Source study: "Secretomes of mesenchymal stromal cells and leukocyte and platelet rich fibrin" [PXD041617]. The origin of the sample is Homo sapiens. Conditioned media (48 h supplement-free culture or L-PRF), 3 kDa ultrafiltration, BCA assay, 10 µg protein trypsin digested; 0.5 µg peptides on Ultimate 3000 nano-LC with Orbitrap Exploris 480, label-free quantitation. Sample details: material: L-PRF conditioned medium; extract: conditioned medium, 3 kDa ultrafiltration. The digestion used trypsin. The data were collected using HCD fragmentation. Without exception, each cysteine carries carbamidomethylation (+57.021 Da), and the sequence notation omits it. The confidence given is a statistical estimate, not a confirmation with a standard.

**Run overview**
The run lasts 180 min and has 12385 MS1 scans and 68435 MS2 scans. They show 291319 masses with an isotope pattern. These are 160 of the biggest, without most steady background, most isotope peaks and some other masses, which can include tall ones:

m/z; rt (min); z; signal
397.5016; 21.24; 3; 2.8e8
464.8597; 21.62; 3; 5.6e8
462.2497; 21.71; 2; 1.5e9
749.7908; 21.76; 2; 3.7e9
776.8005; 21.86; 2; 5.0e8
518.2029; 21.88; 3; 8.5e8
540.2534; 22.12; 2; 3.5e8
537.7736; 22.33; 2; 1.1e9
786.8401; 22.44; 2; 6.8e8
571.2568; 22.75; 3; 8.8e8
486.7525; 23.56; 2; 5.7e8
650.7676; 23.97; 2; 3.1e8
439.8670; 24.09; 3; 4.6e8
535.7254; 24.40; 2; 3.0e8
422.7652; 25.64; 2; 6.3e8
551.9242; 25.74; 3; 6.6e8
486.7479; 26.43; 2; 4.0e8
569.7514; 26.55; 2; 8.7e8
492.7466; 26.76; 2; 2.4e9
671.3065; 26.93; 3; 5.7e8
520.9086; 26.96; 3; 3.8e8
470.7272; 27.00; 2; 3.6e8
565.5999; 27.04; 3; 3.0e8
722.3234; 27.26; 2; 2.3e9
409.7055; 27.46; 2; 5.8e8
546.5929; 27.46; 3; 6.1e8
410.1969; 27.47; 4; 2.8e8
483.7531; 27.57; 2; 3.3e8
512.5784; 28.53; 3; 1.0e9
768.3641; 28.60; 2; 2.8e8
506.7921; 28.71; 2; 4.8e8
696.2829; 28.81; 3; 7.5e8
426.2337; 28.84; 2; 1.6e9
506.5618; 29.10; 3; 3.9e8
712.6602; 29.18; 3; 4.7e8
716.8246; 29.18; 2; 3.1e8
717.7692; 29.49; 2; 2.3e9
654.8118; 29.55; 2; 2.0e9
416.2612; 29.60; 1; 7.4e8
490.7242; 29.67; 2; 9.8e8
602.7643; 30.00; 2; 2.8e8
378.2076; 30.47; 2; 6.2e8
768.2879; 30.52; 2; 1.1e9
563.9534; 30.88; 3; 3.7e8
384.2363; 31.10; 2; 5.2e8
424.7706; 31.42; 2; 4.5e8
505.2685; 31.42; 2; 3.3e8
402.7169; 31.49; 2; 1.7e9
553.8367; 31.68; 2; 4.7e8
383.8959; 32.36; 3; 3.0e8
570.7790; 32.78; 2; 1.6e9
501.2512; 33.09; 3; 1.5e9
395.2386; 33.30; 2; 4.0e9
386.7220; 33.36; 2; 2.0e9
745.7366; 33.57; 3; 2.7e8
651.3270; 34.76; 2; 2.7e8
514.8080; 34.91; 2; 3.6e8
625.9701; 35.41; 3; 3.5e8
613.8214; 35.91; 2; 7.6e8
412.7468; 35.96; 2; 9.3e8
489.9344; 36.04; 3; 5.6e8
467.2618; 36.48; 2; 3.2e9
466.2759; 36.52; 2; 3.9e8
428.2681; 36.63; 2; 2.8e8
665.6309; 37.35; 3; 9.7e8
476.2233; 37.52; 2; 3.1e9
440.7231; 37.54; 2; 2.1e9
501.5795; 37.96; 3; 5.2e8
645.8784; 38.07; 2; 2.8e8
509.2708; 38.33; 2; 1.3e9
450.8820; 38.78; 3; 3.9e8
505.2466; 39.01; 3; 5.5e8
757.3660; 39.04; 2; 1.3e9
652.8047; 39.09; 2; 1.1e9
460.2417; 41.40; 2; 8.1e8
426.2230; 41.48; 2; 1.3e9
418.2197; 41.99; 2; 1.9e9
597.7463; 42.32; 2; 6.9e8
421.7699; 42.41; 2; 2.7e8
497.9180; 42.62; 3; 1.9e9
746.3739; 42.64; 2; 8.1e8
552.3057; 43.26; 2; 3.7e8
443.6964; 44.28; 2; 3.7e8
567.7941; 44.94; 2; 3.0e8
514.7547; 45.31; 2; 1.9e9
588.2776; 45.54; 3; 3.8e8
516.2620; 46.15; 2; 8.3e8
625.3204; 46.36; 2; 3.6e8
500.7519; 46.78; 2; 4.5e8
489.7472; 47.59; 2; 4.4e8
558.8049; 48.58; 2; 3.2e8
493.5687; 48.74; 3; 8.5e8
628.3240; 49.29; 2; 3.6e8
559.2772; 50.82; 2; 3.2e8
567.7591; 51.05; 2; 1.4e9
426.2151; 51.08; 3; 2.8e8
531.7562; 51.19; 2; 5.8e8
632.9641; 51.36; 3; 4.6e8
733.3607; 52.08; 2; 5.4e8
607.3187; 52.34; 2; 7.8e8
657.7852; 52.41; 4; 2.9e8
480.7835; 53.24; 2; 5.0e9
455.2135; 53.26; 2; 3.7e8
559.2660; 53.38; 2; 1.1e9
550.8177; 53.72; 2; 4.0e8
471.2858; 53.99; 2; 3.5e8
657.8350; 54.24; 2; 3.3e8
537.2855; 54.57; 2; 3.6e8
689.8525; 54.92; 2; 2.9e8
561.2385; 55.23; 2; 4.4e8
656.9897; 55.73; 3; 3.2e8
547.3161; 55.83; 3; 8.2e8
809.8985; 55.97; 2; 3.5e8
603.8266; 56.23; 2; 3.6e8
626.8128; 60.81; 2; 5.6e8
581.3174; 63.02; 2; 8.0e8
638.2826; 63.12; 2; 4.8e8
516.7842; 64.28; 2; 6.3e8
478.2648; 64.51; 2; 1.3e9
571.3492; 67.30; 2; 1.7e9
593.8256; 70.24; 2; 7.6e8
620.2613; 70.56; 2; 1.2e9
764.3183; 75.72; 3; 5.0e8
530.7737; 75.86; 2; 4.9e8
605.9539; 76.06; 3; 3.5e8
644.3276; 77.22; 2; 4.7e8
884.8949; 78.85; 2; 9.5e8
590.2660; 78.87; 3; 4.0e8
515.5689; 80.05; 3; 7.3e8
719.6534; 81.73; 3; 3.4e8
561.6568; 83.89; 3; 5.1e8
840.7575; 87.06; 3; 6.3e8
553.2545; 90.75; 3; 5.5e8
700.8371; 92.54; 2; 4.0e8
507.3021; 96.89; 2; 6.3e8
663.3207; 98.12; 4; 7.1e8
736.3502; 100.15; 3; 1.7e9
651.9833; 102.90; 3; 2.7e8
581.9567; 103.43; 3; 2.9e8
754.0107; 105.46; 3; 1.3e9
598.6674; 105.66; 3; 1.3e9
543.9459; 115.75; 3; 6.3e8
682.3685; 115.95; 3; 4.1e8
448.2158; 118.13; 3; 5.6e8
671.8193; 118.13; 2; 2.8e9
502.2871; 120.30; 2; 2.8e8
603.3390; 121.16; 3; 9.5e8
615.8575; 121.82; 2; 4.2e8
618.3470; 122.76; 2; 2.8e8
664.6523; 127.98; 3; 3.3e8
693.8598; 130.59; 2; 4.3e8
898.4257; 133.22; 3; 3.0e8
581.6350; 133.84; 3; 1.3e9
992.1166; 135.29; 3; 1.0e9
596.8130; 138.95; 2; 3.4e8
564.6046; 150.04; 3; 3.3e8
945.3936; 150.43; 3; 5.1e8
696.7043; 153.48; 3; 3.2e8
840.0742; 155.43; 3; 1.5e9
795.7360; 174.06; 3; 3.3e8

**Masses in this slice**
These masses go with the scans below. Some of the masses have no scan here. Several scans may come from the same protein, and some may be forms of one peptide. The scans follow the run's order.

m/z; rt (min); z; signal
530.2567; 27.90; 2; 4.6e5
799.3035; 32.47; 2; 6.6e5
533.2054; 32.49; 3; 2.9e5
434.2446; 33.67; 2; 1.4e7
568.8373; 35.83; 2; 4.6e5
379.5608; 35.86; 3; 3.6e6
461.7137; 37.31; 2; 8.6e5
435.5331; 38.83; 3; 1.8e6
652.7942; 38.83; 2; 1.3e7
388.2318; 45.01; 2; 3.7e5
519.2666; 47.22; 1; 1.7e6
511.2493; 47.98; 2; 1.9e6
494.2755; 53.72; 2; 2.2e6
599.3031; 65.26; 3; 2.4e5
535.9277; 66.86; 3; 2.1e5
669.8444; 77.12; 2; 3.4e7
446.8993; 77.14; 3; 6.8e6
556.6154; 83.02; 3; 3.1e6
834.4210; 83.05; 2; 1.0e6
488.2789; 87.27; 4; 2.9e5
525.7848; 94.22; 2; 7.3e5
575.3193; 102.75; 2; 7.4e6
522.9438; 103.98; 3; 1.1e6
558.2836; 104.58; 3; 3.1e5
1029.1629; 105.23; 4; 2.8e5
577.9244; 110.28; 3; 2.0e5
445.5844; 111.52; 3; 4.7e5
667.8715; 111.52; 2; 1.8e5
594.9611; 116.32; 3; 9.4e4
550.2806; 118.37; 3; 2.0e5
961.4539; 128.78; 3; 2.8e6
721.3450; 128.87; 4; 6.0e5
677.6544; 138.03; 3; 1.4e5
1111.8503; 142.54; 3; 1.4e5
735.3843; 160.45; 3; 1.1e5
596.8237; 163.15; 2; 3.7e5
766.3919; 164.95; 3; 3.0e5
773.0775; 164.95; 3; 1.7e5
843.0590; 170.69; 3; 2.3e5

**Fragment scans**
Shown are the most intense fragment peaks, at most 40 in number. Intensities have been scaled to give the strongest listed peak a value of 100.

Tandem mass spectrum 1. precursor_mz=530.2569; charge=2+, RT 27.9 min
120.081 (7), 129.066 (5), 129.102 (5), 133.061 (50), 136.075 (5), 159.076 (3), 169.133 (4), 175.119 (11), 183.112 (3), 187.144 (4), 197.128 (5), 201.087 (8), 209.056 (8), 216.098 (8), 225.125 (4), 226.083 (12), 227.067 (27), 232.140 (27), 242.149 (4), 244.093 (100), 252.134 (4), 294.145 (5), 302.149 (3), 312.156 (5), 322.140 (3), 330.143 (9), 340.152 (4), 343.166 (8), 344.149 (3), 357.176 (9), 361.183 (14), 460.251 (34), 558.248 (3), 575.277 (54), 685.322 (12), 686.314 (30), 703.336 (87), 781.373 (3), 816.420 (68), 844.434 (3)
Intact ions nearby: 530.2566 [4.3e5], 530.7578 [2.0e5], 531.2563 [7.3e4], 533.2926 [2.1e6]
Ions assigned: y1 175.119; y2 232.140; y3 361.183; y4 460.251; y5 575.277; y6 703.336; y7 816.420; b2 244.093; b3 357.176; y5-NH3 558.248; y6-H2O 685.322; y6-NH3 686.314; b2-H2O 226.083; b2-NH3 227.067; b3-NH3 340.152; a2 216.098; internal QI 242.149
Ranking:
1) DQIQDVEGR | 99%

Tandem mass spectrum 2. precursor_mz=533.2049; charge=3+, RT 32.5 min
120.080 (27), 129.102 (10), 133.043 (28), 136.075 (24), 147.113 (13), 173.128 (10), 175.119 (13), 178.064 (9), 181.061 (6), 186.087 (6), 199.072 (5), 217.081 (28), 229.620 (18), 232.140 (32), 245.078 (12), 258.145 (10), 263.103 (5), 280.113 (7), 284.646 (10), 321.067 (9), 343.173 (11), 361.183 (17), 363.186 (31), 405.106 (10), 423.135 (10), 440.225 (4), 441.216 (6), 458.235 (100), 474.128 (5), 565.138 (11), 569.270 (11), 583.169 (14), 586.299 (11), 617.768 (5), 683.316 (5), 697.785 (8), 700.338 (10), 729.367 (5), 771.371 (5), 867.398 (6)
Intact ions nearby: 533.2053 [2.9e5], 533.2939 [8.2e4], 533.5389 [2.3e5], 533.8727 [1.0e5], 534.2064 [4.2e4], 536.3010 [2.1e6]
Ions assigned: y1 175.119; y2 232.140; y3 361.183; y4 458.235; y4++ 229.620; y5 586.299; y6 700.338; y7 771.371; b2 245.078; b3 405.106; b4 565.138; y3-H2O 343.173; y4-H2O 440.225; y5-NH3 569.270; y5-H2O++ 284.646; y6-NH3 683.316; a2 217.081; internal AN 186.087; internal FD 263.103; internal CC 321.067; internal CFD 423.135; imm F 120.080; imm C(cam) 133.043
Ranking:
1) DECCFDANQPEGR | 99%

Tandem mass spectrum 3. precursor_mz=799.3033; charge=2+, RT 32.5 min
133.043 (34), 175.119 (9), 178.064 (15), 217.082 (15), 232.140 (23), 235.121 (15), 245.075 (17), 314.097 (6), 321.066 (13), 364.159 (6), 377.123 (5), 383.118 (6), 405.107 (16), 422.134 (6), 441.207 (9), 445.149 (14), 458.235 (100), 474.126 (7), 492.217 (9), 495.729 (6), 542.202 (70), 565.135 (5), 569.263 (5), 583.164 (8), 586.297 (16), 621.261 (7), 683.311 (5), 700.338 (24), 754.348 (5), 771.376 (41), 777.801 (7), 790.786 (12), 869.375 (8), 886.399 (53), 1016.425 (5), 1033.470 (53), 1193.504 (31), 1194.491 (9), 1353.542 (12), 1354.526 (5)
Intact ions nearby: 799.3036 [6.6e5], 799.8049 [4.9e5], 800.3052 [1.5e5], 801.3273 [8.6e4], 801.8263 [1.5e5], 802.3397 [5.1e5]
Same neutral mass as scan 2, at another charge and at about the same time. The peaks in common include that scan's b3, b4, y1, y2, y4, y5, y6 and y7.
Ions assigned: y1 175.119; y2 232.140; y4 458.235; y5 586.297; y6 700.338; y7 771.376; y8 886.399; y9 1033.470; y10 1193.504; y11 1353.542; b2 245.075; b3 405.107; b4 565.135; y4-NH3 441.207; y5-NH3 569.263; y6-NH3 683.311; y7-NH3 754.348; y8-NH3 869.375; y9-NH3 1016.425; a2 217.082; p-NH3++ 790.786; internal CC 321.066; internal CCFD 583.164; imm C(cam) 133.043
Ranking:
1) DECCFDANQPEGR | 99%

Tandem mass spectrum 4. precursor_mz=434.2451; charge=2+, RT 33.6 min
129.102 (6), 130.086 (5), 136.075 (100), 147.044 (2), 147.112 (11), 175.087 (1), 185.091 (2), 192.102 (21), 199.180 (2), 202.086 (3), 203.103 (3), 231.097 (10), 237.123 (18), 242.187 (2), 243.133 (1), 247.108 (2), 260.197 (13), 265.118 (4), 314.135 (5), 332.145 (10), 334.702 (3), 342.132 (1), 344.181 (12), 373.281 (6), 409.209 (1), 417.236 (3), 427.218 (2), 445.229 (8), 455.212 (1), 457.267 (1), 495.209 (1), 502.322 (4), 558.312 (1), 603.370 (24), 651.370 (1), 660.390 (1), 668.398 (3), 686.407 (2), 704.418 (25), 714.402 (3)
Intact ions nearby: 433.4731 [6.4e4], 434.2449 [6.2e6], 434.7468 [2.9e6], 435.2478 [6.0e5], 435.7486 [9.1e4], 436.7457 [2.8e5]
Ions assigned: y1 147.112; y2 260.197; y3 373.281; y4 502.322; y5 603.370; y6 704.418; b2 265.118; b4 495.209; y1-H2O 129.102; y1-NH3 130.086; y2-H2O 242.187; y6-H2O 686.407; b2-H2O 247.108; a2 237.123; internal TT-H2O 185.091; internal TT 203.103; internal TE 231.097; internal EI 243.133; internal TTE-H2O 314.135; internal TTE 332.145; internal TEI 344.181; internal TTEI 445.229; internal TEII 457.267; imm Y 136.075
Ranking:
1) YTTEIIK | 99%

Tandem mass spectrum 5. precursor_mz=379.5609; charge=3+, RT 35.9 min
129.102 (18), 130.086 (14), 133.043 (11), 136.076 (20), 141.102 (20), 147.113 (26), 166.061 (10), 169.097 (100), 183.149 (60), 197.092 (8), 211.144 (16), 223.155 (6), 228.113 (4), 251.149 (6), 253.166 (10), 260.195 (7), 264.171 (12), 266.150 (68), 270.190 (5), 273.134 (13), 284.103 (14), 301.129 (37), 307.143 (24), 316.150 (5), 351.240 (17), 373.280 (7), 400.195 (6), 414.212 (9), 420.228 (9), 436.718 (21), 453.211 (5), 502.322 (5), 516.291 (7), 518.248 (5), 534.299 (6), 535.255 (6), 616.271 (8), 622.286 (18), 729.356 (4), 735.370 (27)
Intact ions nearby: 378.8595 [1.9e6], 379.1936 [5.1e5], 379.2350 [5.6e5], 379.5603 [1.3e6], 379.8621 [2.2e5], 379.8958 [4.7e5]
Relative to scan 4, this peptide measures about 269.19 Da heavier. Shared peaks include that scan's y1, y2, y3 and y4. Shifted by that mass: that scan's b2 to 534.299 (b4 here).
Ions assigned: y1 147.113; y2 260.195; y3 373.280; y4 502.322; b2 270.190; b4 534.299; y1-H2O 129.102; y1-NH3 130.086; b2-NH3 253.166; b4-H2O 516.291; imm Y 136.076
Ranking:
1) LRYTTEIIK | 99%

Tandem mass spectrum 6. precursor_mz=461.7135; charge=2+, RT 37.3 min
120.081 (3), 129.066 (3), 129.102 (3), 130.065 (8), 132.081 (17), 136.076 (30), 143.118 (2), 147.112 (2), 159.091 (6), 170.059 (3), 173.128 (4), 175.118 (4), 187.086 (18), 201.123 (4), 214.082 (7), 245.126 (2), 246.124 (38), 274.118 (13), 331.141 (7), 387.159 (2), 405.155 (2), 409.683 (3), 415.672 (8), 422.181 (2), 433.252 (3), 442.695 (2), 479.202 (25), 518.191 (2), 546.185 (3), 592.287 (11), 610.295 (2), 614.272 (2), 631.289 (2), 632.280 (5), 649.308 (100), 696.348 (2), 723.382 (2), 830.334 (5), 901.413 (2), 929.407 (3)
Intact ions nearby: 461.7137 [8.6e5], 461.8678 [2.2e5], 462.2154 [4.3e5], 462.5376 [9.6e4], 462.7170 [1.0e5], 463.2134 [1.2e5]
Ions assigned: y1 175.118; y3 422.181; y4 479.202; y5 592.287; y6 649.308; b2 274.118; b3 331.141; y2-NH3 245.126; y3-NH3 405.155; y6-NH3 632.280; y7-NH3++ 409.683; a2 246.124; imm W 159.091
Ranking:
1) SWGIGCSR | 99%

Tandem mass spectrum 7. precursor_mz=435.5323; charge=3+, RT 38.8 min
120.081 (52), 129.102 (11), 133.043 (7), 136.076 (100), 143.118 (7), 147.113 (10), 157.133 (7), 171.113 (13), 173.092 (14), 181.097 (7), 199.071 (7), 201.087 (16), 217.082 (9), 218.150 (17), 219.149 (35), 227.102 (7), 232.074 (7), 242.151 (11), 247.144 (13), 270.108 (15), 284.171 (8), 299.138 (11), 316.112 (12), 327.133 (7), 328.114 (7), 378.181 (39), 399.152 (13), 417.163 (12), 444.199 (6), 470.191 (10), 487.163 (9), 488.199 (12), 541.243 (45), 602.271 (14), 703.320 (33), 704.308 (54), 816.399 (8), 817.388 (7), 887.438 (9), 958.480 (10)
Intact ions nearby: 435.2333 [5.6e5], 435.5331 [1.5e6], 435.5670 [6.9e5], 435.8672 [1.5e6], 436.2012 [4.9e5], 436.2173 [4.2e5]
Ions assigned: y1 147.113; y2 218.150; y3 378.181; y4 541.243; y5 704.308; y6 817.388; b2 201.087; b3 316.112; b4 417.163; b5 488.199; y1-H2O 129.102; b4-H2O 399.152; b5-H2O 470.191; a2 173.092; internal DT-H2O 199.071; internal DT 217.082; internal CA 232.074; internal YY-CO 299.138; internal YY 327.133; internal YYC 487.163; imm C(cam) 133.043; imm Y 136.076
Ranking:
1) AEDTALYYCAK | 99%

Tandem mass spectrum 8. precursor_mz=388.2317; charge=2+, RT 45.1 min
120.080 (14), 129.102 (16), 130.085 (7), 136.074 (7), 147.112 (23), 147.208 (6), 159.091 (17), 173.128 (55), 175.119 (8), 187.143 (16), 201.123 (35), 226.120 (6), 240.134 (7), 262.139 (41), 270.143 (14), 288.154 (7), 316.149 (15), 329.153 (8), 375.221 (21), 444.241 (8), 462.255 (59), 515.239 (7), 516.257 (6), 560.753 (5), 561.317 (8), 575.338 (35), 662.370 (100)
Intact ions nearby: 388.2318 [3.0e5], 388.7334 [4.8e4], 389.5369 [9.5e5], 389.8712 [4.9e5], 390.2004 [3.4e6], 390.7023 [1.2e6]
Ions assigned: y1 147.112; y2 262.139; y3 375.221; y5 575.338; y6 662.370; b2 201.123; b3 288.154; y1-H2O 129.102; y1-NH3 130.085; b3-H2O 270.143; a2 173.128
Ranking:
1) LSSILDK | 75%
2) LSISIDK | 10%
More than one peptide fits the precursor and some of the fragments.

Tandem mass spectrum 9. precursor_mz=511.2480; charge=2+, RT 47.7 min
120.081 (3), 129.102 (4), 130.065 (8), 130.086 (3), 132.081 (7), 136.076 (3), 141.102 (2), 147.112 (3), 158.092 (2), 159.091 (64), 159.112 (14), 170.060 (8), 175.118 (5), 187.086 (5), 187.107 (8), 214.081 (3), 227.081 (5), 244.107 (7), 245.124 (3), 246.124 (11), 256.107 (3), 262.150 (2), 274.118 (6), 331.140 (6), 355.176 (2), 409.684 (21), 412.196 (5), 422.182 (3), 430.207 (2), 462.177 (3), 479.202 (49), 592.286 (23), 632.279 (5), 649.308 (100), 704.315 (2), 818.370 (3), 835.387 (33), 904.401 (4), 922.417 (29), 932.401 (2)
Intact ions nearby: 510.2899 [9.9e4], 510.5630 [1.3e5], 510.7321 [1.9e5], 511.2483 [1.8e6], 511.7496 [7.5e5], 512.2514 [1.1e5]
Compared with scan 6, this peptide measures about 99.07 Da heavier. Recurring here: that scan's y1, y3, y4, y5 and y6. Moved by the same mass: that scan's b3 to 430.207 (b4 here).
Ions assigned: y1 175.118; y2 262.150; y3 422.182; y4 479.202; y5 592.286; y6 649.308; y7 835.387; y8 922.417; b2 187.107; b4 430.207; y1-NH3 158.092; y2-NH3 245.124; y4-NH3 462.177; y6-NH3 632.279; y7-NH3++ 409.684; y8-H2O 904.401; b3-H2O 355.176; b4-H2O 412.196; a2 159.112; internal WG 244.107; internal SW-CO 246.124; internal SW-H2O 256.107; internal SW 274.118; internal SWG 331.140; imm W 159.091
Ranking:
1) VSWGIGCSR | 99%

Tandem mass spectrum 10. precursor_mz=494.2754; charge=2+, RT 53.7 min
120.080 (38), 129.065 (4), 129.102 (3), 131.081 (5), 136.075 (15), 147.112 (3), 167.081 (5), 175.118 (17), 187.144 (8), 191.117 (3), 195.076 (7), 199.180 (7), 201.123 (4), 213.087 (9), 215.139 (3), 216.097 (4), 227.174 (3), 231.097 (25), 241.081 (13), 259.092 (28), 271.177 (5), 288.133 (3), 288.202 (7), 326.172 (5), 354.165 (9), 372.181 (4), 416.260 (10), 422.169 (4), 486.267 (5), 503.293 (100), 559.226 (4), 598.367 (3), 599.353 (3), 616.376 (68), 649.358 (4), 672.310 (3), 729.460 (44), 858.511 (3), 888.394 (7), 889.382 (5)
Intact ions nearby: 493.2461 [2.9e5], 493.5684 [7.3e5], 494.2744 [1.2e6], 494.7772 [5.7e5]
Ions assigned: y1 175.118; y2 288.202; y3 416.260; y4 503.293; y5 616.376; y6 729.460; y7 858.511; b2 259.092; y2-NH3 271.177; y4-NH3 486.267; y5-H2O 598.367; y5-NH3 599.353; b2-H2O 241.081; b3-H2O 354.165; a2 231.097; internal LL-CO 199.180; internal LS 201.123; internal SQ 216.097; internal LL 227.174
Ranking:
1) EELLSQIR | 70%
2) EEILSGALR | 30%
More than one peptide fits the precursor and some of the fragments.

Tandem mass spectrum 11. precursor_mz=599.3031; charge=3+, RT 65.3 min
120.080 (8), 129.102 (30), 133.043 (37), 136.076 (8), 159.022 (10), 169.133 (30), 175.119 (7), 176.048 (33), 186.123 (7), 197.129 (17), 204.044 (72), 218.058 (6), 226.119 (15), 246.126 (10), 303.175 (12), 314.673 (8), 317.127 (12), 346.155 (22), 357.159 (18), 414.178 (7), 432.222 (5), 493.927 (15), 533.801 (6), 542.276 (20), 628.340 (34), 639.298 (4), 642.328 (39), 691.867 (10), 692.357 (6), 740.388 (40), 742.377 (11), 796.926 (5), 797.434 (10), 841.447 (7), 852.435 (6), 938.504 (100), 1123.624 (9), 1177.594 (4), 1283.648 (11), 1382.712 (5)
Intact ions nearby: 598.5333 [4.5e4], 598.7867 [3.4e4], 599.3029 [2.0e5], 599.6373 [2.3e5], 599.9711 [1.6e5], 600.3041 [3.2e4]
Ions assigned: y1 175.119; y2 303.175; y3 432.222; y5 628.340; y5++ 314.673; y6 742.377; y7 841.447; y8 938.504; y9++ 533.801; y10 1123.624; y11 1283.648; y11++ 642.328; y12 1382.712; y12++ 691.867; y13++ 740.388; y13+++ 493.927; y14++ 796.926; b1 204.044; b2 317.127; b3 414.178; a1 176.048; internal PV-CO 169.133; internal GK 186.123; internal PV 197.129; internal CG 218.058; internal CGK 346.155; internal PVC 357.159; internal PVCGK 542.276; imm C(cam) 133.043
Ranking:
1) [Carbamyl]-CLPVCGKPVNPVEQR | 90%

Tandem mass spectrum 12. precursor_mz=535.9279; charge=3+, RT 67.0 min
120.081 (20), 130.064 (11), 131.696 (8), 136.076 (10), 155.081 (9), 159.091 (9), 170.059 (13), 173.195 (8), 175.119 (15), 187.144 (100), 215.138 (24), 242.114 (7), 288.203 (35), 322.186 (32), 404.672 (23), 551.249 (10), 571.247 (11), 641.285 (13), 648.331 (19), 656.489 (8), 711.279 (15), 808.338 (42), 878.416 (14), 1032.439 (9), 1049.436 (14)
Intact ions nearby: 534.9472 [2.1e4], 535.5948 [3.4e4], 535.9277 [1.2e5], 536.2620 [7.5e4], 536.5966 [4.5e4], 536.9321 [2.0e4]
Ions assigned: y1 175.119; y2 322.186; y4 551.249; y5 711.279; y6 808.338; y6++ 404.672; y9 1049.436; b2 215.138; a2 187.144; internal PG 155.081; internal PGS 242.114; imm F 120.081
Ranking:
1) TITLQPGSPCNDFR | 99%

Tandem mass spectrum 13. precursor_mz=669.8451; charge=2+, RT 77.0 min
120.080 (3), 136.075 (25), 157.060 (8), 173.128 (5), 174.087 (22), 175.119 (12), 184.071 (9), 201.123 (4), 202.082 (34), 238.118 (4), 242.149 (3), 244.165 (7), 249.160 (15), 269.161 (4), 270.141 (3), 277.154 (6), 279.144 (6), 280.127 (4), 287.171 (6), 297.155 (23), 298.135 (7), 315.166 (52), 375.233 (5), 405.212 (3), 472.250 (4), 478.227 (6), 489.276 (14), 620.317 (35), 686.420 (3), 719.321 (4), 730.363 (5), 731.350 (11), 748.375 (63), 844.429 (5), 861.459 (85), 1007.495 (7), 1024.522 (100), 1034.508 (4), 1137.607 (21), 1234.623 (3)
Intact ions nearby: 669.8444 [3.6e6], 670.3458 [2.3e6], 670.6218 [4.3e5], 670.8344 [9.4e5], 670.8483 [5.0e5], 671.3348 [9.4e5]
Ions assigned: y1 175.119; y3 375.233; y4 489.276; y5 620.317; y6 748.375; y7 861.459; y8 1024.522; y9 1137.607; b2 202.082; b3 315.166; b4 478.227; y4-NH3 472.250; y6-H2O 730.363; y6-NH3 731.350; y7-NH3 844.429; y8-NH3 1007.495; b2-H2O 184.071; b3-H2O 297.155; b3-NH3 298.135; a2 174.087; a3 287.171; internal SL-CO 173.128; internal SL 201.123; internal LQ 242.149; internal LY-CO 249.160; internal LY 277.154; internal YLQ 405.212; imm Y 136.075
Ranking:
1) NSLYLQMNSLR | 99%

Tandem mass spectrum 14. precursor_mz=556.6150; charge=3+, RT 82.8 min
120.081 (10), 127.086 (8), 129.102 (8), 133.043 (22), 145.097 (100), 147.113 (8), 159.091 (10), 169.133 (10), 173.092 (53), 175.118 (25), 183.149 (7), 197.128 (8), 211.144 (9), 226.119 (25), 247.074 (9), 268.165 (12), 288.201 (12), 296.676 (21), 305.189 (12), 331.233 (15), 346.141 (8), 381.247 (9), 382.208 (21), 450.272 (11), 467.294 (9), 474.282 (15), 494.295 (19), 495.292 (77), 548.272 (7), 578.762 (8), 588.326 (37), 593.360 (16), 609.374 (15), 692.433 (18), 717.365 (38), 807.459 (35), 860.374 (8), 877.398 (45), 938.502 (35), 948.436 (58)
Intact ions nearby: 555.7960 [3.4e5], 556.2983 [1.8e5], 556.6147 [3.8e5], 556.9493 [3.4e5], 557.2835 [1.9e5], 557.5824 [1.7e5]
Ions assigned: y1 175.118; y2 288.201; y3 474.282; y4 588.326; y5 717.365; y6 877.398; y7 948.436; b2 211.144; b4 381.247; b5 495.292; y6-NH3 860.374; y9-NH3++ 578.762; a2 183.149; a5 467.294; internal PV-CO 169.133; internal PV 197.128; internal PQ 226.119; internal PVA 268.165; internal PVAN 382.208; imm C(cam) 133.043; imm W 159.091
Ranking:
1) LPVANPQACENWLR | 99%

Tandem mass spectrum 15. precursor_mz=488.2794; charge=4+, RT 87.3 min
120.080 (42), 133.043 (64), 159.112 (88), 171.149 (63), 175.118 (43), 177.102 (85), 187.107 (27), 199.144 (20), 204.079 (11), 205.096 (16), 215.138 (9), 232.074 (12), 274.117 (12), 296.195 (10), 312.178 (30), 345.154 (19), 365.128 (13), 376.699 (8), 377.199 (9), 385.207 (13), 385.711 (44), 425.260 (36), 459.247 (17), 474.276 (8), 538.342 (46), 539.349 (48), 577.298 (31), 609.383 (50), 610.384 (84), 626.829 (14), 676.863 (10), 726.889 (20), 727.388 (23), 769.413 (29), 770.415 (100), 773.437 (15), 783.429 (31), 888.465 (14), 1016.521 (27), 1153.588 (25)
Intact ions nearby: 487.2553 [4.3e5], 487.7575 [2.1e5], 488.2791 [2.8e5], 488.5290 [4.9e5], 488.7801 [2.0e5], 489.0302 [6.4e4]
Ions assigned: -
Ranking: unidentified

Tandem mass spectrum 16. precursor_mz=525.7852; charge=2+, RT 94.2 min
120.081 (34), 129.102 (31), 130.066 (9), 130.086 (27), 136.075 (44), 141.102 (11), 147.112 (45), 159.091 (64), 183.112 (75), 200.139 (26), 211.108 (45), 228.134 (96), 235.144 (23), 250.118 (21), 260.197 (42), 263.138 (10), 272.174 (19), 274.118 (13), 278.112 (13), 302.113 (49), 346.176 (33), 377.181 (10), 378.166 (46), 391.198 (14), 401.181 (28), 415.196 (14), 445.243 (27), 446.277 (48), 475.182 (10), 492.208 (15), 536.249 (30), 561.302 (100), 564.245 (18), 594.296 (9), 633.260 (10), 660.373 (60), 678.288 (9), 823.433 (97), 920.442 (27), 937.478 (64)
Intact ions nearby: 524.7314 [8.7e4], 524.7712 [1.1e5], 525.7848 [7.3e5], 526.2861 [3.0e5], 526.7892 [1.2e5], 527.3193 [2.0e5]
Ions assigned: y1 147.112; y2 260.197; y3 446.277; y4 561.302; y5 660.373; y6 823.433; y7 937.478; b2 228.134; b3 391.198; y1-H2O 129.102; y1-NH3 130.086; y7-NH3 920.442; b2-NH3 211.108; a2 200.139; internal YV-CO 235.144; internal NY-CO 250.118; internal YV 263.138; internal DW-CO 274.118; internal NY 278.112; internal DW 302.113; internal NYV 377.181; internal YVD 378.166; internal VDW 401.181; internal DWI 415.196; internal NYVD 492.208; internal YVDW 564.245; imm Y 136.075; imm W 159.091
Ranking:
1) LNYVDWIK | 99%

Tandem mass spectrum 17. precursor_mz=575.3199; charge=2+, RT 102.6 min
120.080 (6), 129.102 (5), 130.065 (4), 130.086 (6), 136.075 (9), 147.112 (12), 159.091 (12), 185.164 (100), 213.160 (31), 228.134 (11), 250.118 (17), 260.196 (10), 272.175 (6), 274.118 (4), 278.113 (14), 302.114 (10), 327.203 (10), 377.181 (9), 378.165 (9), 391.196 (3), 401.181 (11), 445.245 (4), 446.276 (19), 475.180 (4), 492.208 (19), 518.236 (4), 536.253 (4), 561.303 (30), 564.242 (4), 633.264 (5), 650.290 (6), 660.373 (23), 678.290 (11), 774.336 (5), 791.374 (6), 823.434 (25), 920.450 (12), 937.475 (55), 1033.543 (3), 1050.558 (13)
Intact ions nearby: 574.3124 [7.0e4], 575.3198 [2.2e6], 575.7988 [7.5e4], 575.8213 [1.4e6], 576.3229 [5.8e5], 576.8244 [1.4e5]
Compared with scan 16, this peptide measures about 99.07 Da heavier. Shared peaks include scan 16's y1, y2, y3, y4, y5, y6 and y7. Moved by the same mass: that scan's b2 to 327.203 (b3 here).
Ions assigned: y1 147.112; y2 260.196; y3 446.276; y4 561.303; y5 660.373; y6 823.434; y7 937.475; y8 1050.558; b2 213.160; b3 327.203; y1-H2O 129.102; y1-NH3 130.086; y7-NH3 920.450; y8-NH3 1033.543; a2 185.164; internal LN 228.134; internal NY-CO 250.118; internal DW-CO 274.118; internal NY 278.113; internal DW 302.114; internal NYV 377.181; internal YVD 378.165; internal LNY 391.196; internal VDW 401.181; internal NYVD 492.208; internal YVDW 564.242; imm Y 136.075; imm W 159.091
Ranking:
1) VLNYVDWIK | 99%

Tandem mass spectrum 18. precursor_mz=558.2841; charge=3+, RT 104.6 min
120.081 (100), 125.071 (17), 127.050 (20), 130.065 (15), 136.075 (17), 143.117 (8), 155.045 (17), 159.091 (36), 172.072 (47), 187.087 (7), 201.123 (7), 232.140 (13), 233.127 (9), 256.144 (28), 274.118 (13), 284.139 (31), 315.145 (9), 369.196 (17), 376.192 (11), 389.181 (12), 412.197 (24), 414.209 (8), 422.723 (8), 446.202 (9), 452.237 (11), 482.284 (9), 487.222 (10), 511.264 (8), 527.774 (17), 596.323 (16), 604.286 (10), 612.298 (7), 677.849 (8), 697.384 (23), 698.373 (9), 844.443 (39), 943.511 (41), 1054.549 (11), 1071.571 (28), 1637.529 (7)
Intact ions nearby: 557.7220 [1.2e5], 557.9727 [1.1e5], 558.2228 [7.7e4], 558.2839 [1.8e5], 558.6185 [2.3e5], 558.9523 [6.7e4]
Ions assigned: y2 232.140; y3 369.196; y4 482.284; y5 596.323; y7 844.443; y7++ 422.723; y8 943.511; y9 1071.571; y11++ 677.849; y11+++ 452.237; b2 172.072; y7-NH3++ 414.209; y9-NH3 1054.549; y9-NH3++ 527.774; b2-NH3 155.045; internal PW-CO 256.144; internal PW 284.139; internal WQ 315.145; internal PWQ 412.197; internal PWQV 511.264; imm F 120.081; imm W 159.091
Ranking:
1) GNFPWQVFTNIHGR | 99%

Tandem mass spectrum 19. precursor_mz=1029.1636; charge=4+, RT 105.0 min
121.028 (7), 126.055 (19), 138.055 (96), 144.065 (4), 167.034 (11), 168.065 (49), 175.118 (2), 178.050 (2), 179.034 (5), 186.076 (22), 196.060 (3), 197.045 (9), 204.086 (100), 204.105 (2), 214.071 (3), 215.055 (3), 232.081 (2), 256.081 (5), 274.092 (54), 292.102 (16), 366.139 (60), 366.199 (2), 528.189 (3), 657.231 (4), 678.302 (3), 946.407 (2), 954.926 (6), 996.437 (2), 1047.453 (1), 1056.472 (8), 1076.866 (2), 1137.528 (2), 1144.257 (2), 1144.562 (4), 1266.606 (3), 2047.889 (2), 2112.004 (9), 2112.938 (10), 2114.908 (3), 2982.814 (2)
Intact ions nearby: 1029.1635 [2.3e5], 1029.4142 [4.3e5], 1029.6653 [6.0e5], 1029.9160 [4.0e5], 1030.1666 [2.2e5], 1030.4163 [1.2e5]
Ions assigned: -
Ranking: unassigned

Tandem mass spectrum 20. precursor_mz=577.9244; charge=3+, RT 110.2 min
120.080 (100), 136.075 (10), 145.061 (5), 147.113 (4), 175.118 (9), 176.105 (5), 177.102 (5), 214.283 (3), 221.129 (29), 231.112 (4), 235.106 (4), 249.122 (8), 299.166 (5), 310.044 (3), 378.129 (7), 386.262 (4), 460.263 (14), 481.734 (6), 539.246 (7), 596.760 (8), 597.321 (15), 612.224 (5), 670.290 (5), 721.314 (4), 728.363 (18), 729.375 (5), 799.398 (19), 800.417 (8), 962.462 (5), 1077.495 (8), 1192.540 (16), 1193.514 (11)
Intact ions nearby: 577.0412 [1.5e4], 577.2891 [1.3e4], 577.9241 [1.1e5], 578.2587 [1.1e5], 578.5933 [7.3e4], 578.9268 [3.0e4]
Ions assigned: y1 175.118; y3 460.263; y4 597.321; y4++ 299.166; y5 728.363; y6 799.398; y7 962.462; y7++ 481.734; y8 1077.495; y8++ 539.246; y9++ 596.760; y10++ 670.290; b2 145.061; internal FT-CO 221.129; internal FT-H2O 231.112; internal YA 235.106; internal FT 249.122; internal FDD 378.129; imm F 120.080; imm Y 136.075
Ranking:
1) SGFTFDDYAMHWVR | 99%

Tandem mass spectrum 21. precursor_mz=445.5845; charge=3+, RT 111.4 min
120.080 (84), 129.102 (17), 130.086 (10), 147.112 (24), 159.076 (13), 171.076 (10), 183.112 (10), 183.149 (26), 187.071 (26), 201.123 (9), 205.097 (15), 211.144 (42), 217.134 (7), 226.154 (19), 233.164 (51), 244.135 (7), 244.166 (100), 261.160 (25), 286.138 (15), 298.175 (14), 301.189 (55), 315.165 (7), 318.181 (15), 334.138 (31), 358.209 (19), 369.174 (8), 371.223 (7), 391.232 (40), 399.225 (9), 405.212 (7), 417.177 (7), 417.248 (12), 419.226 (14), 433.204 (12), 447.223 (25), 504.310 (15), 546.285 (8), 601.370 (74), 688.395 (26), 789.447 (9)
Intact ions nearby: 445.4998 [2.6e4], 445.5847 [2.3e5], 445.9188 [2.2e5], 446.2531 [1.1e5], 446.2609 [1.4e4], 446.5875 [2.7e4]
Ions assigned: y1 147.112; y2 244.166; y3 391.232; y4 504.310; y5 601.370; y5++ 301.189; y6 688.395; y7 789.447; b2 261.160; b3 318.181; b4 447.223; b5 546.285; y1-H2O 129.102; y1-NH3 130.086; y2-H2O 226.154; a2 233.164; a4 419.226; internal GE-CO 159.076; internal VT-H2O 183.112; internal PL-CO 183.149; internal GE 187.071; internal VT 201.123; internal FG 205.097; internal PL 211.144; internal GEV 286.138; internal SPL 298.175; internal FGE 334.138; internal PLF 358.209; internal TSPL 399.225; internal FGEV 433.204; imm F 120.080
Ranking:
1) LFGEVTSPLFPK | 99%

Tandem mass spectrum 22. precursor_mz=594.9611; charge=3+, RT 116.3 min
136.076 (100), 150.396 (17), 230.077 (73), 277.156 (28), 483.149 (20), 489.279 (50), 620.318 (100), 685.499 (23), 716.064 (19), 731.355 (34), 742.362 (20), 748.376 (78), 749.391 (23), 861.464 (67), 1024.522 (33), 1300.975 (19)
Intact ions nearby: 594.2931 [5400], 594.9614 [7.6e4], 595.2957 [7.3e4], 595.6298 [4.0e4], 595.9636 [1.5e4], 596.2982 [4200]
Compared with scan 13, this peptide measures about 444.19 Da heavier. Recurring here: scan 13's y4, y5, y6, y7 and y8.
Ions assigned: y4 489.279; y5 620.318; y6 748.376; y7 861.464; y8 1024.522; b2 230.077; y6-NH3 731.355; internal LY 277.156; imm Y 136.076
Ranking:
1) DNSKNSLYLQMNSLR | 90%

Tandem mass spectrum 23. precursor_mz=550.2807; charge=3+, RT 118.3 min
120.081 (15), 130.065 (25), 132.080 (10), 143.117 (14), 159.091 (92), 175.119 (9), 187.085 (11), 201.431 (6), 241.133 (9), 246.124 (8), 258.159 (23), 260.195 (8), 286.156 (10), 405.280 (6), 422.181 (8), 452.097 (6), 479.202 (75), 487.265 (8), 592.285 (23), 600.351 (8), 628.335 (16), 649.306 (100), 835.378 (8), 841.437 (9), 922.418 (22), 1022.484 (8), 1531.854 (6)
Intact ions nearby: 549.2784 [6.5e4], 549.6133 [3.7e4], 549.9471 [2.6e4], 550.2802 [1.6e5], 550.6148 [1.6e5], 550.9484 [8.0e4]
Compared with scan 9, this peptide measures about 627.34 Da heavier. Shared peaks include scan 9's y1, y3, y4, y5, y6, y7 and y8.
Ions assigned: y1 175.119; y3 422.181; y4 479.202; y5 592.285; y6 649.306; y7 835.378; y8 922.418; b2 286.156; a2 258.159; imm W 159.091
Ranking:
1) WVATGIVSWGIGCSR | 99%

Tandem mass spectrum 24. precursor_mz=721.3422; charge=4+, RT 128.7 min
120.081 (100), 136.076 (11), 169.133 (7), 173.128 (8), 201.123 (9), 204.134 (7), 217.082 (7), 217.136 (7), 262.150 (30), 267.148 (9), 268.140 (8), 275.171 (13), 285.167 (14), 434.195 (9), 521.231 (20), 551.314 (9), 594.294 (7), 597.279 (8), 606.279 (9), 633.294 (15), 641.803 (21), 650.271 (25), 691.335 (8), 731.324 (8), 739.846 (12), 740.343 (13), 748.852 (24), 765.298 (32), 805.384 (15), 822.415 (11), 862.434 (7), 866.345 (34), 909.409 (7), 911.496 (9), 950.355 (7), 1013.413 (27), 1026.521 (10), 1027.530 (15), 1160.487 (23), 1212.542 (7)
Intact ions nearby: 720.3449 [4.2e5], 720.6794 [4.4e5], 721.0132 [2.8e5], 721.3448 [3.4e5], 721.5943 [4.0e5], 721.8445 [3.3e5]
Ions assigned: y2 262.150; y4 434.195; y5 521.231; y6 650.271; y7 765.298; y8 866.345; y9 1013.413; y10 1160.487; b2 285.167; b5 594.294; b7 822.415; b11++ 606.279; b12++ 641.803; b13++ 691.335; b14++ 748.852; b15++ 805.384; b2-NH3 268.140; b11-H2O++ 597.279; b12-NH3++ 633.294; b14-H2O++ 739.846; b14-NH3++ 740.343; internal DT 217.082; imm F 120.081
Ranking:
1) QRPPDLDTSSNAVDLLFFTDESGDSR | 99%
Apparently also in the isolation window: IMNGEADAMSLDGGFVYIAGK (3+), giving y2 204.134; y3 275.171; y5 551.314; y9 911.496; y10 1026.521

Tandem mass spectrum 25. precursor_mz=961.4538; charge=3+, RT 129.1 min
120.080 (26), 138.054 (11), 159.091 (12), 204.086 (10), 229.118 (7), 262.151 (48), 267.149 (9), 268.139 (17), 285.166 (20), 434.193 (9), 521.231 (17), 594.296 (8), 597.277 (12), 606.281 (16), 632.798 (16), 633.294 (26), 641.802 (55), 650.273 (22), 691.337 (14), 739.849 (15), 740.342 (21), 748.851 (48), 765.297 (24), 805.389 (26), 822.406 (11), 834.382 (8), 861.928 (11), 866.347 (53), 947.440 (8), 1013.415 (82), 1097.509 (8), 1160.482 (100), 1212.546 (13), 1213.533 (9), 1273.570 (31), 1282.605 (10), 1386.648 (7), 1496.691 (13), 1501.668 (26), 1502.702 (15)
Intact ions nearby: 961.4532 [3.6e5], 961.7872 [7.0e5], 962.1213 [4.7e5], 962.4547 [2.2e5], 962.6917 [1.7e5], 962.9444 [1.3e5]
The same neutral mass as scan 24, at another charge and at about the same time. Recurring here: that scan's y2, y4, y5, y6, y7, y8, y9 and y10.
Ions assigned: y2 262.151; y4 434.193; y5 521.231; y6 650.273; y7 765.297; y8 866.347; y9 1013.415; y10 1160.482; y11 1273.570; y12 1386.648; y13 1501.668; y23+++ 834.382; b2 285.166; b5 594.296; b7 822.406; b10 1097.509; b11++ 606.281; b12 1282.605; b12++ 641.802; b13++ 691.337; b14 1496.691; b14++ 748.851; b15++ 805.389; b16++ 861.928; b2-NH3 268.139; b11-H2O++ 597.277; b12-H2O++ 632.798; b12-NH3++ 633.294; b14-H2O++ 739.849; b14-NH3++ 740.342; internal DL 229.118; imm F 120.080
Ranking:
1) QRPPDLDTSSNAVDLLFFTDESGDSR | 99%

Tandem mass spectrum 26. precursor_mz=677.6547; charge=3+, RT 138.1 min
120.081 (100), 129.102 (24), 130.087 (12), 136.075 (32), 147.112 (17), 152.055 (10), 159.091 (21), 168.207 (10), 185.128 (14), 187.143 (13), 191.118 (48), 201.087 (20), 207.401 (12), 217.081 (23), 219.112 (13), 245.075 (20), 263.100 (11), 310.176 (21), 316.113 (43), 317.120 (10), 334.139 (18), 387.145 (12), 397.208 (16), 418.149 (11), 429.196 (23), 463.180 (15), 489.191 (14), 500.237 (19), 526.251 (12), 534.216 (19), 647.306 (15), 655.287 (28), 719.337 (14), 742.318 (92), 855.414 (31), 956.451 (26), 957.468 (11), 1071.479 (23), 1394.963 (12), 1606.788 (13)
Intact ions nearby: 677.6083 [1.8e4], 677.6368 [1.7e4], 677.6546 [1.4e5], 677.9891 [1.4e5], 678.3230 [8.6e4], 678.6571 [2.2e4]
Ions assigned: y1 147.112; y2 310.176; y3 397.208; y4 526.251; y5 655.287; y6 742.318; y7 855.414; y8 956.451; y9 1071.479; b2 219.112; b3 334.139; b4 463.180; b5 534.216; b6 647.306; y1-H2O 129.102; y1-NH3 130.087; a2 191.118; internal AI 185.128; internal EA 201.087; internal DT 217.081; internal DE 245.075; internal FD 263.100; internal DEA 316.113; internal DEAI 429.196; imm F 120.081; imm Y 136.075
Ranking:
1) AFDEAIAELDTLSEESYK | 99%

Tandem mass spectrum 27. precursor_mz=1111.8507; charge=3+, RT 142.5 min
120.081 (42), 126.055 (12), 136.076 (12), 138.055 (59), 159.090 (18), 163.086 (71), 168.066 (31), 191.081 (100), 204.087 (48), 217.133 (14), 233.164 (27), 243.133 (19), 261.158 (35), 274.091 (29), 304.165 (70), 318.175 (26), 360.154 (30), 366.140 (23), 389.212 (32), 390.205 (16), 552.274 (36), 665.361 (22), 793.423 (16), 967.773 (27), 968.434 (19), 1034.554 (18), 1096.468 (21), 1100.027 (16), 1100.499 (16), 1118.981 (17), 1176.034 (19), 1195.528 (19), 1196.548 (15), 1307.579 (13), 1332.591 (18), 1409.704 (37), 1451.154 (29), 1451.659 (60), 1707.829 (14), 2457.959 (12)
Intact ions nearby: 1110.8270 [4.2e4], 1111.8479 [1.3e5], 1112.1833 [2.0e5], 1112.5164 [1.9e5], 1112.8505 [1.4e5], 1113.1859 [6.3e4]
Ions assigned: y3 318.175; y4 389.212; y5 552.274; y6 665.361; y7 793.423; y9 1034.554; y12 1409.704; y18++ 1100.027; y24++ 1451.154; y24+++ 967.773; b1 191.081; b2 304.165; a1 163.086; internal LE 243.133; internal PFD 360.154; imm F 120.081; imm Y 136.076; y24++ isotope 1451.659
Ranking:
1) [Carbamyl]-FLEPFDIDDHQQVHCPYDQLQIYANGK | 35%

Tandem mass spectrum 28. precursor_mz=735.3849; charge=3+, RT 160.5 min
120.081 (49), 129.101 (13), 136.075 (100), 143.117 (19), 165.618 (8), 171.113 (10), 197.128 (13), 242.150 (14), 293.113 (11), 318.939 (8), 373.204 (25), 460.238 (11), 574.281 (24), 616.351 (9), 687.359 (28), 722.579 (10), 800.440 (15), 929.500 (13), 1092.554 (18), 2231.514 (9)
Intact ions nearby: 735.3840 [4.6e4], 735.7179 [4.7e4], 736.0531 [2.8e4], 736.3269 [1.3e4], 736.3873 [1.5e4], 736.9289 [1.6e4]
Ions assigned: y3 373.204; y4 460.238; y5 574.281; y6 687.359; y7 800.440; y8 929.500; y9 1092.554; b2 171.113; b3 242.150; b6 616.351; y1-H2O 129.101; a2 143.117; internal YE 293.113; imm F 120.081; imm Y 136.075
Ranking:
1) GLALNFSVFYYEILNSPEK | 90%

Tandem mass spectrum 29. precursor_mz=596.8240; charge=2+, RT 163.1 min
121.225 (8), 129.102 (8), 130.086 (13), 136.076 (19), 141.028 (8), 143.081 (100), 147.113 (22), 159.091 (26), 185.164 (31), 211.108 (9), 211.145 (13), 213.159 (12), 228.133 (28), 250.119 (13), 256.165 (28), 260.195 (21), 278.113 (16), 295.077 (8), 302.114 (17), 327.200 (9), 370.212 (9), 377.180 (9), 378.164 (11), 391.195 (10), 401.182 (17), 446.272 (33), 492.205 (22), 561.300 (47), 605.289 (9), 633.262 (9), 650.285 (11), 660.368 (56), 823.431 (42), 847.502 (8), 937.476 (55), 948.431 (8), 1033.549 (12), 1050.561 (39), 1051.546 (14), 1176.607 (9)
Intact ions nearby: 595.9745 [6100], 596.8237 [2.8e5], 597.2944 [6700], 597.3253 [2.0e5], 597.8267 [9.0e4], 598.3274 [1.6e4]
Compared with scan 17, this peptide measures about 43.01 Da heavier. Shared peaks include scan 17's y1, y2, y3, y4, y5, y6, y7 and y8. Shifted by that mass: scan 17's b2 to 256.165, b3 to 370.212.
Ions assigned: y1 147.113; y2 260.195; y3 446.272; y4 561.300; y5 660.368; y6 823.431; y7 937.476; y8 1050.561; b1 143.081; b2 256.165; b3 370.212; y1-H2O 129.102; y1-NH3 130.086; internal LN 228.133; internal NY-CO 250.119; internal NY 278.113; internal DW 302.114; internal NYV 377.180; internal YVD 378.164; internal LNY 391.195; internal VDW 401.182; internal NYVD 492.205; imm Y 136.076; imm W 159.091
Ranking:
1) [Carbamyl]-VLNYVDWIK | 85%

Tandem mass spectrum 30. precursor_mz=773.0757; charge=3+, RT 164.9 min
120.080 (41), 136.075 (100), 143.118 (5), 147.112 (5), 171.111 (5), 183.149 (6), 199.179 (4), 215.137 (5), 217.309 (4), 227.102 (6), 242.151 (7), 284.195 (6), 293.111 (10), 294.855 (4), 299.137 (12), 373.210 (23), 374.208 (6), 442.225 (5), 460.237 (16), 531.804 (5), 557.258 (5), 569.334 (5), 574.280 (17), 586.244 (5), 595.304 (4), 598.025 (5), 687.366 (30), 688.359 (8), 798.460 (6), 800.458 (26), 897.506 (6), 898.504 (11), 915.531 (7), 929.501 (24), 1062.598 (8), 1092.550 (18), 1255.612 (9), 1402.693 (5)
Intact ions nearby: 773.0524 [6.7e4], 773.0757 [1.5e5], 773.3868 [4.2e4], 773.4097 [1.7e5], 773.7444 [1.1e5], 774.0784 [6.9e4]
Against scan 28, the neutral mass is about 113.07 Da heavier. The peaks in common include scan 28's y3, y4, y5, y6, y7, y8 and y9.
Ions assigned: y1 147.112; y3 373.210; y4 460.237; y5 574.280; y6 687.366; y7 800.458; y8 929.501; y9 1092.550; y10 1255.612; y11 1402.693; b2 171.111; b3 284.195; b9 915.531; b10 1062.598; y4-H2O 442.225; y5-NH3 557.258; b8-H2O 798.460; b9-H2O 897.506; b9-NH3 898.504; a2 143.118; internal PE 227.102; internal GLA 242.151; internal YE 293.111; imm F 120.080; imm Y 136.075
Ranking:
1) LGLALNFSVFYYEILNSPEK | 99%

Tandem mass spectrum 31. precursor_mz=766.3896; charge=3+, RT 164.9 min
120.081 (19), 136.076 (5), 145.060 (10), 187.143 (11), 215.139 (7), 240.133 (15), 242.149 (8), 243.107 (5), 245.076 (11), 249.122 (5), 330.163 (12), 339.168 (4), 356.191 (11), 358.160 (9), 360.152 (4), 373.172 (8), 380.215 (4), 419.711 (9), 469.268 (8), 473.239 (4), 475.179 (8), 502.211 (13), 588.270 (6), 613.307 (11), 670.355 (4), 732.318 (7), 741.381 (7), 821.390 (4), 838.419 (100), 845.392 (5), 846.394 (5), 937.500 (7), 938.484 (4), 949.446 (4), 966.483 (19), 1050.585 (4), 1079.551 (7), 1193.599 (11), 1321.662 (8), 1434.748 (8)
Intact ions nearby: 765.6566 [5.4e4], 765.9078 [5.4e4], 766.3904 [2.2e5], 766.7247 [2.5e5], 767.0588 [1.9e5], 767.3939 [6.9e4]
Ions assigned: y4 613.307; y6 838.419; y6++ 419.711; y7 966.483; y8 1079.551; y9 1193.599; y10 1321.662; y11 1434.748; b1 145.060; b3 373.172; b4 502.211; y6-NH3 821.390; y7-NH3 949.446; b2-H2O 240.133; b6-H2O 732.318; b7-H2O 845.392; internal TI-CO 187.143; internal TI 215.139; internal IQ 242.149; internal QN 243.107; internal DE 245.076; internal FT 249.122; internal IQN 356.191; internal LDE 358.160; imm F 120.081; imm Y 136.076; b7-H2O isotope 846.394
Ranking:
1) [Carbamyl]-TLDEFTIIQNLQPQYQFR | 90%

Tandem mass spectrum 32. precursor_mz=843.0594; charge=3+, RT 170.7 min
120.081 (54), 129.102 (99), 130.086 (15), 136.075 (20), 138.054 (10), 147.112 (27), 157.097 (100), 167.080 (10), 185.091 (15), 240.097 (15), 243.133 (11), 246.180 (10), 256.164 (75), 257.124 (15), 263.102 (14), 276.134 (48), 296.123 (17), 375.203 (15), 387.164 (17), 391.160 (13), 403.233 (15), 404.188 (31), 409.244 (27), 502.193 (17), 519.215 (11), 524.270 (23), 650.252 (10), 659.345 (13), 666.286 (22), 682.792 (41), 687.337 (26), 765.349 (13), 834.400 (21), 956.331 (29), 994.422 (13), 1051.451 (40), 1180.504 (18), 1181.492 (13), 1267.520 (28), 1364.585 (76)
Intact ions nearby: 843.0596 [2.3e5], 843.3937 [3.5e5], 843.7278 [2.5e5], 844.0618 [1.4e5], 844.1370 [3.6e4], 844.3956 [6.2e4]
Ions assigned: y1 147.112; y2 246.180; y3 409.244; y4 524.270; y5 687.337; y6 834.400; y7 994.422; y8 1051.451; y9 1180.504; y10 1267.520; y11 1364.585; y11++ 682.792; b1 157.097; b2 256.164; b3 403.233; b5 659.345; y1-NH3 130.086; a1 129.102; internal PS-H2O 167.080; internal PS 185.091; internal LE 243.133; internal QQ 257.124; internal FD 263.102; internal FQ 276.134; internal VFQ 375.203; internal QFD 391.160; internal QQFD 519.215; imm F 120.081; imm Y 136.075
Ranking:
1) [Carbamyl]-LVFQQFDLEPSEGCFYDYVK | 90%

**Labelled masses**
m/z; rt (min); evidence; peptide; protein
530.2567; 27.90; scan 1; DQIQDVEGR; LRRFIP2
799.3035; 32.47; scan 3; DECCFDANQPEGR; ADAM10
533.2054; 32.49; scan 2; DECCFDANQPEGR; ADAM10
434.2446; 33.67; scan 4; YTTEIIK; C1R
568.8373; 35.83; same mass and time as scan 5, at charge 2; LRYTTEIIK; C1R
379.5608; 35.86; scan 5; LRYTTEIIK; C1R
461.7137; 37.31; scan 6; SWGIGCSR; C1R
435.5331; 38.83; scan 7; AEDTALYYCAK; IGHV3-43D (or a close relative)
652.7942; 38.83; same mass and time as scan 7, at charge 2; AEDTALYYCAK; IGHV3-43D (or a close relative)
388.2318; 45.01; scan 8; LSSILDK (uncertain); -
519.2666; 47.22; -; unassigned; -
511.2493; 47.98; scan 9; VSWGIGCSR; C1R
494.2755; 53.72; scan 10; EELLSQIR (uncertain); LRRFIP2 (or a close relative), if the peptide is right
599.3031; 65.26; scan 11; [Carbamyl]-CLPVCGKPVNPVEQR; C1R
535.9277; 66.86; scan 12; TITLQPGSPCNDFR; ADAM10
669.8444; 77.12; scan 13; NSLYLQMNSLR; IGHV3-43D (or a close relative)
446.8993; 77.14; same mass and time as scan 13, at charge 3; NSLYLQMNSLR; IGHV3-43D (or a close relative)
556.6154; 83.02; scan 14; LPVANPQACENWLR; C1R
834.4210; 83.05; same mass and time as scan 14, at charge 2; LPVANPQACENWLR; C1R
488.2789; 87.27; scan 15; unassigned; -
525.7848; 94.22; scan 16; LNYVDWIK; C1R
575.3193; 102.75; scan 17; VLNYVDWIK; C1R
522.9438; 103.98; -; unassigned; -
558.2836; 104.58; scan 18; GNFPWQVFTNIHGR; C1R
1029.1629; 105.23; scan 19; unassigned; -
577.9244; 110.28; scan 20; SGFTFDDYAMHWVR; IGHV3-43D (or a close relative)
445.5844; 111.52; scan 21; LFGEVTSPLFPK; C1R
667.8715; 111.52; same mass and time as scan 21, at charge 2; LFGEVTSPLFPK; C1R
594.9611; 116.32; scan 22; DNSKNSLYLQMNSLR; IGHV3-43D (or a close relative)
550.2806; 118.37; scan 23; WVATGIVSWGIGCSR; C1R
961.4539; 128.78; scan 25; QRPPDLDTSSNAVDLLFFTDESGDSR; C1R
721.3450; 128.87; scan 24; QRPPDLDTSSNAVDLLFFTDESGDSR; C1R
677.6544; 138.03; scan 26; AFDEAIAELDTLSEESYK; YWHAZ
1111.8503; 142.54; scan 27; [Carbamyl]-FLEPFDIDDHQQVHCPYDQLQIYANGK (only a guess); C1R, if the peptide is right
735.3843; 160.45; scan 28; GLALNFSVFYYEILNSPEK; YWHAZ (or a close relative)
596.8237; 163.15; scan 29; [Carbamyl]-VLNYVDWIK; C1R
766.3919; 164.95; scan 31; [Carbamyl]-TLDEFTIIQNLQPQYQFR; C1R
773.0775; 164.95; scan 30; LGLALNFSVFYYEILNSPEK; YWHAZ (or a close relative)
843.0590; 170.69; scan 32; [Carbamyl]-LVFQQFDLEPSEGCFYDYVK; C1R

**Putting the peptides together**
- Scans 2, 3 and 12: 2 peptides of Disintegrin and metalloproteinase domain-containing protein 10 (ADAM10, O14672). These scans cover residues 481-493 and 623-636 of its 748 residues.
- Scans 4, 5, 6, 9, 11, 14, 16, 17, 18, 21, 23, 24, 25, 29, 31 and 32: 14 peptides of Complement C1r subcomponent (C1R, P00736). These scans cover residues 25-36, 58-77, 271-296, 300-308, 314-331, 447-461, 473-486, 612-625, 668-682 and 690-698 of its 705 residues. Scan 27 may belong here too.
- Scans 7, 13, 20 and 22: 4 peptides of Immunoglobulin heavy variable 3-43D (IGHV3-43D, P0DP04). These scans cover residues 44-57 and 92-117 of its 118 residues. Each could also come from a close relative.
- Scans 26, 28 and 30: 3 peptides of 14-3-3 protein zeta/delta (YWHAZ, P63104). These scans cover residues 168-187 and 195-212 of its 245 residues. 2 of the peptides could also come from a close relative.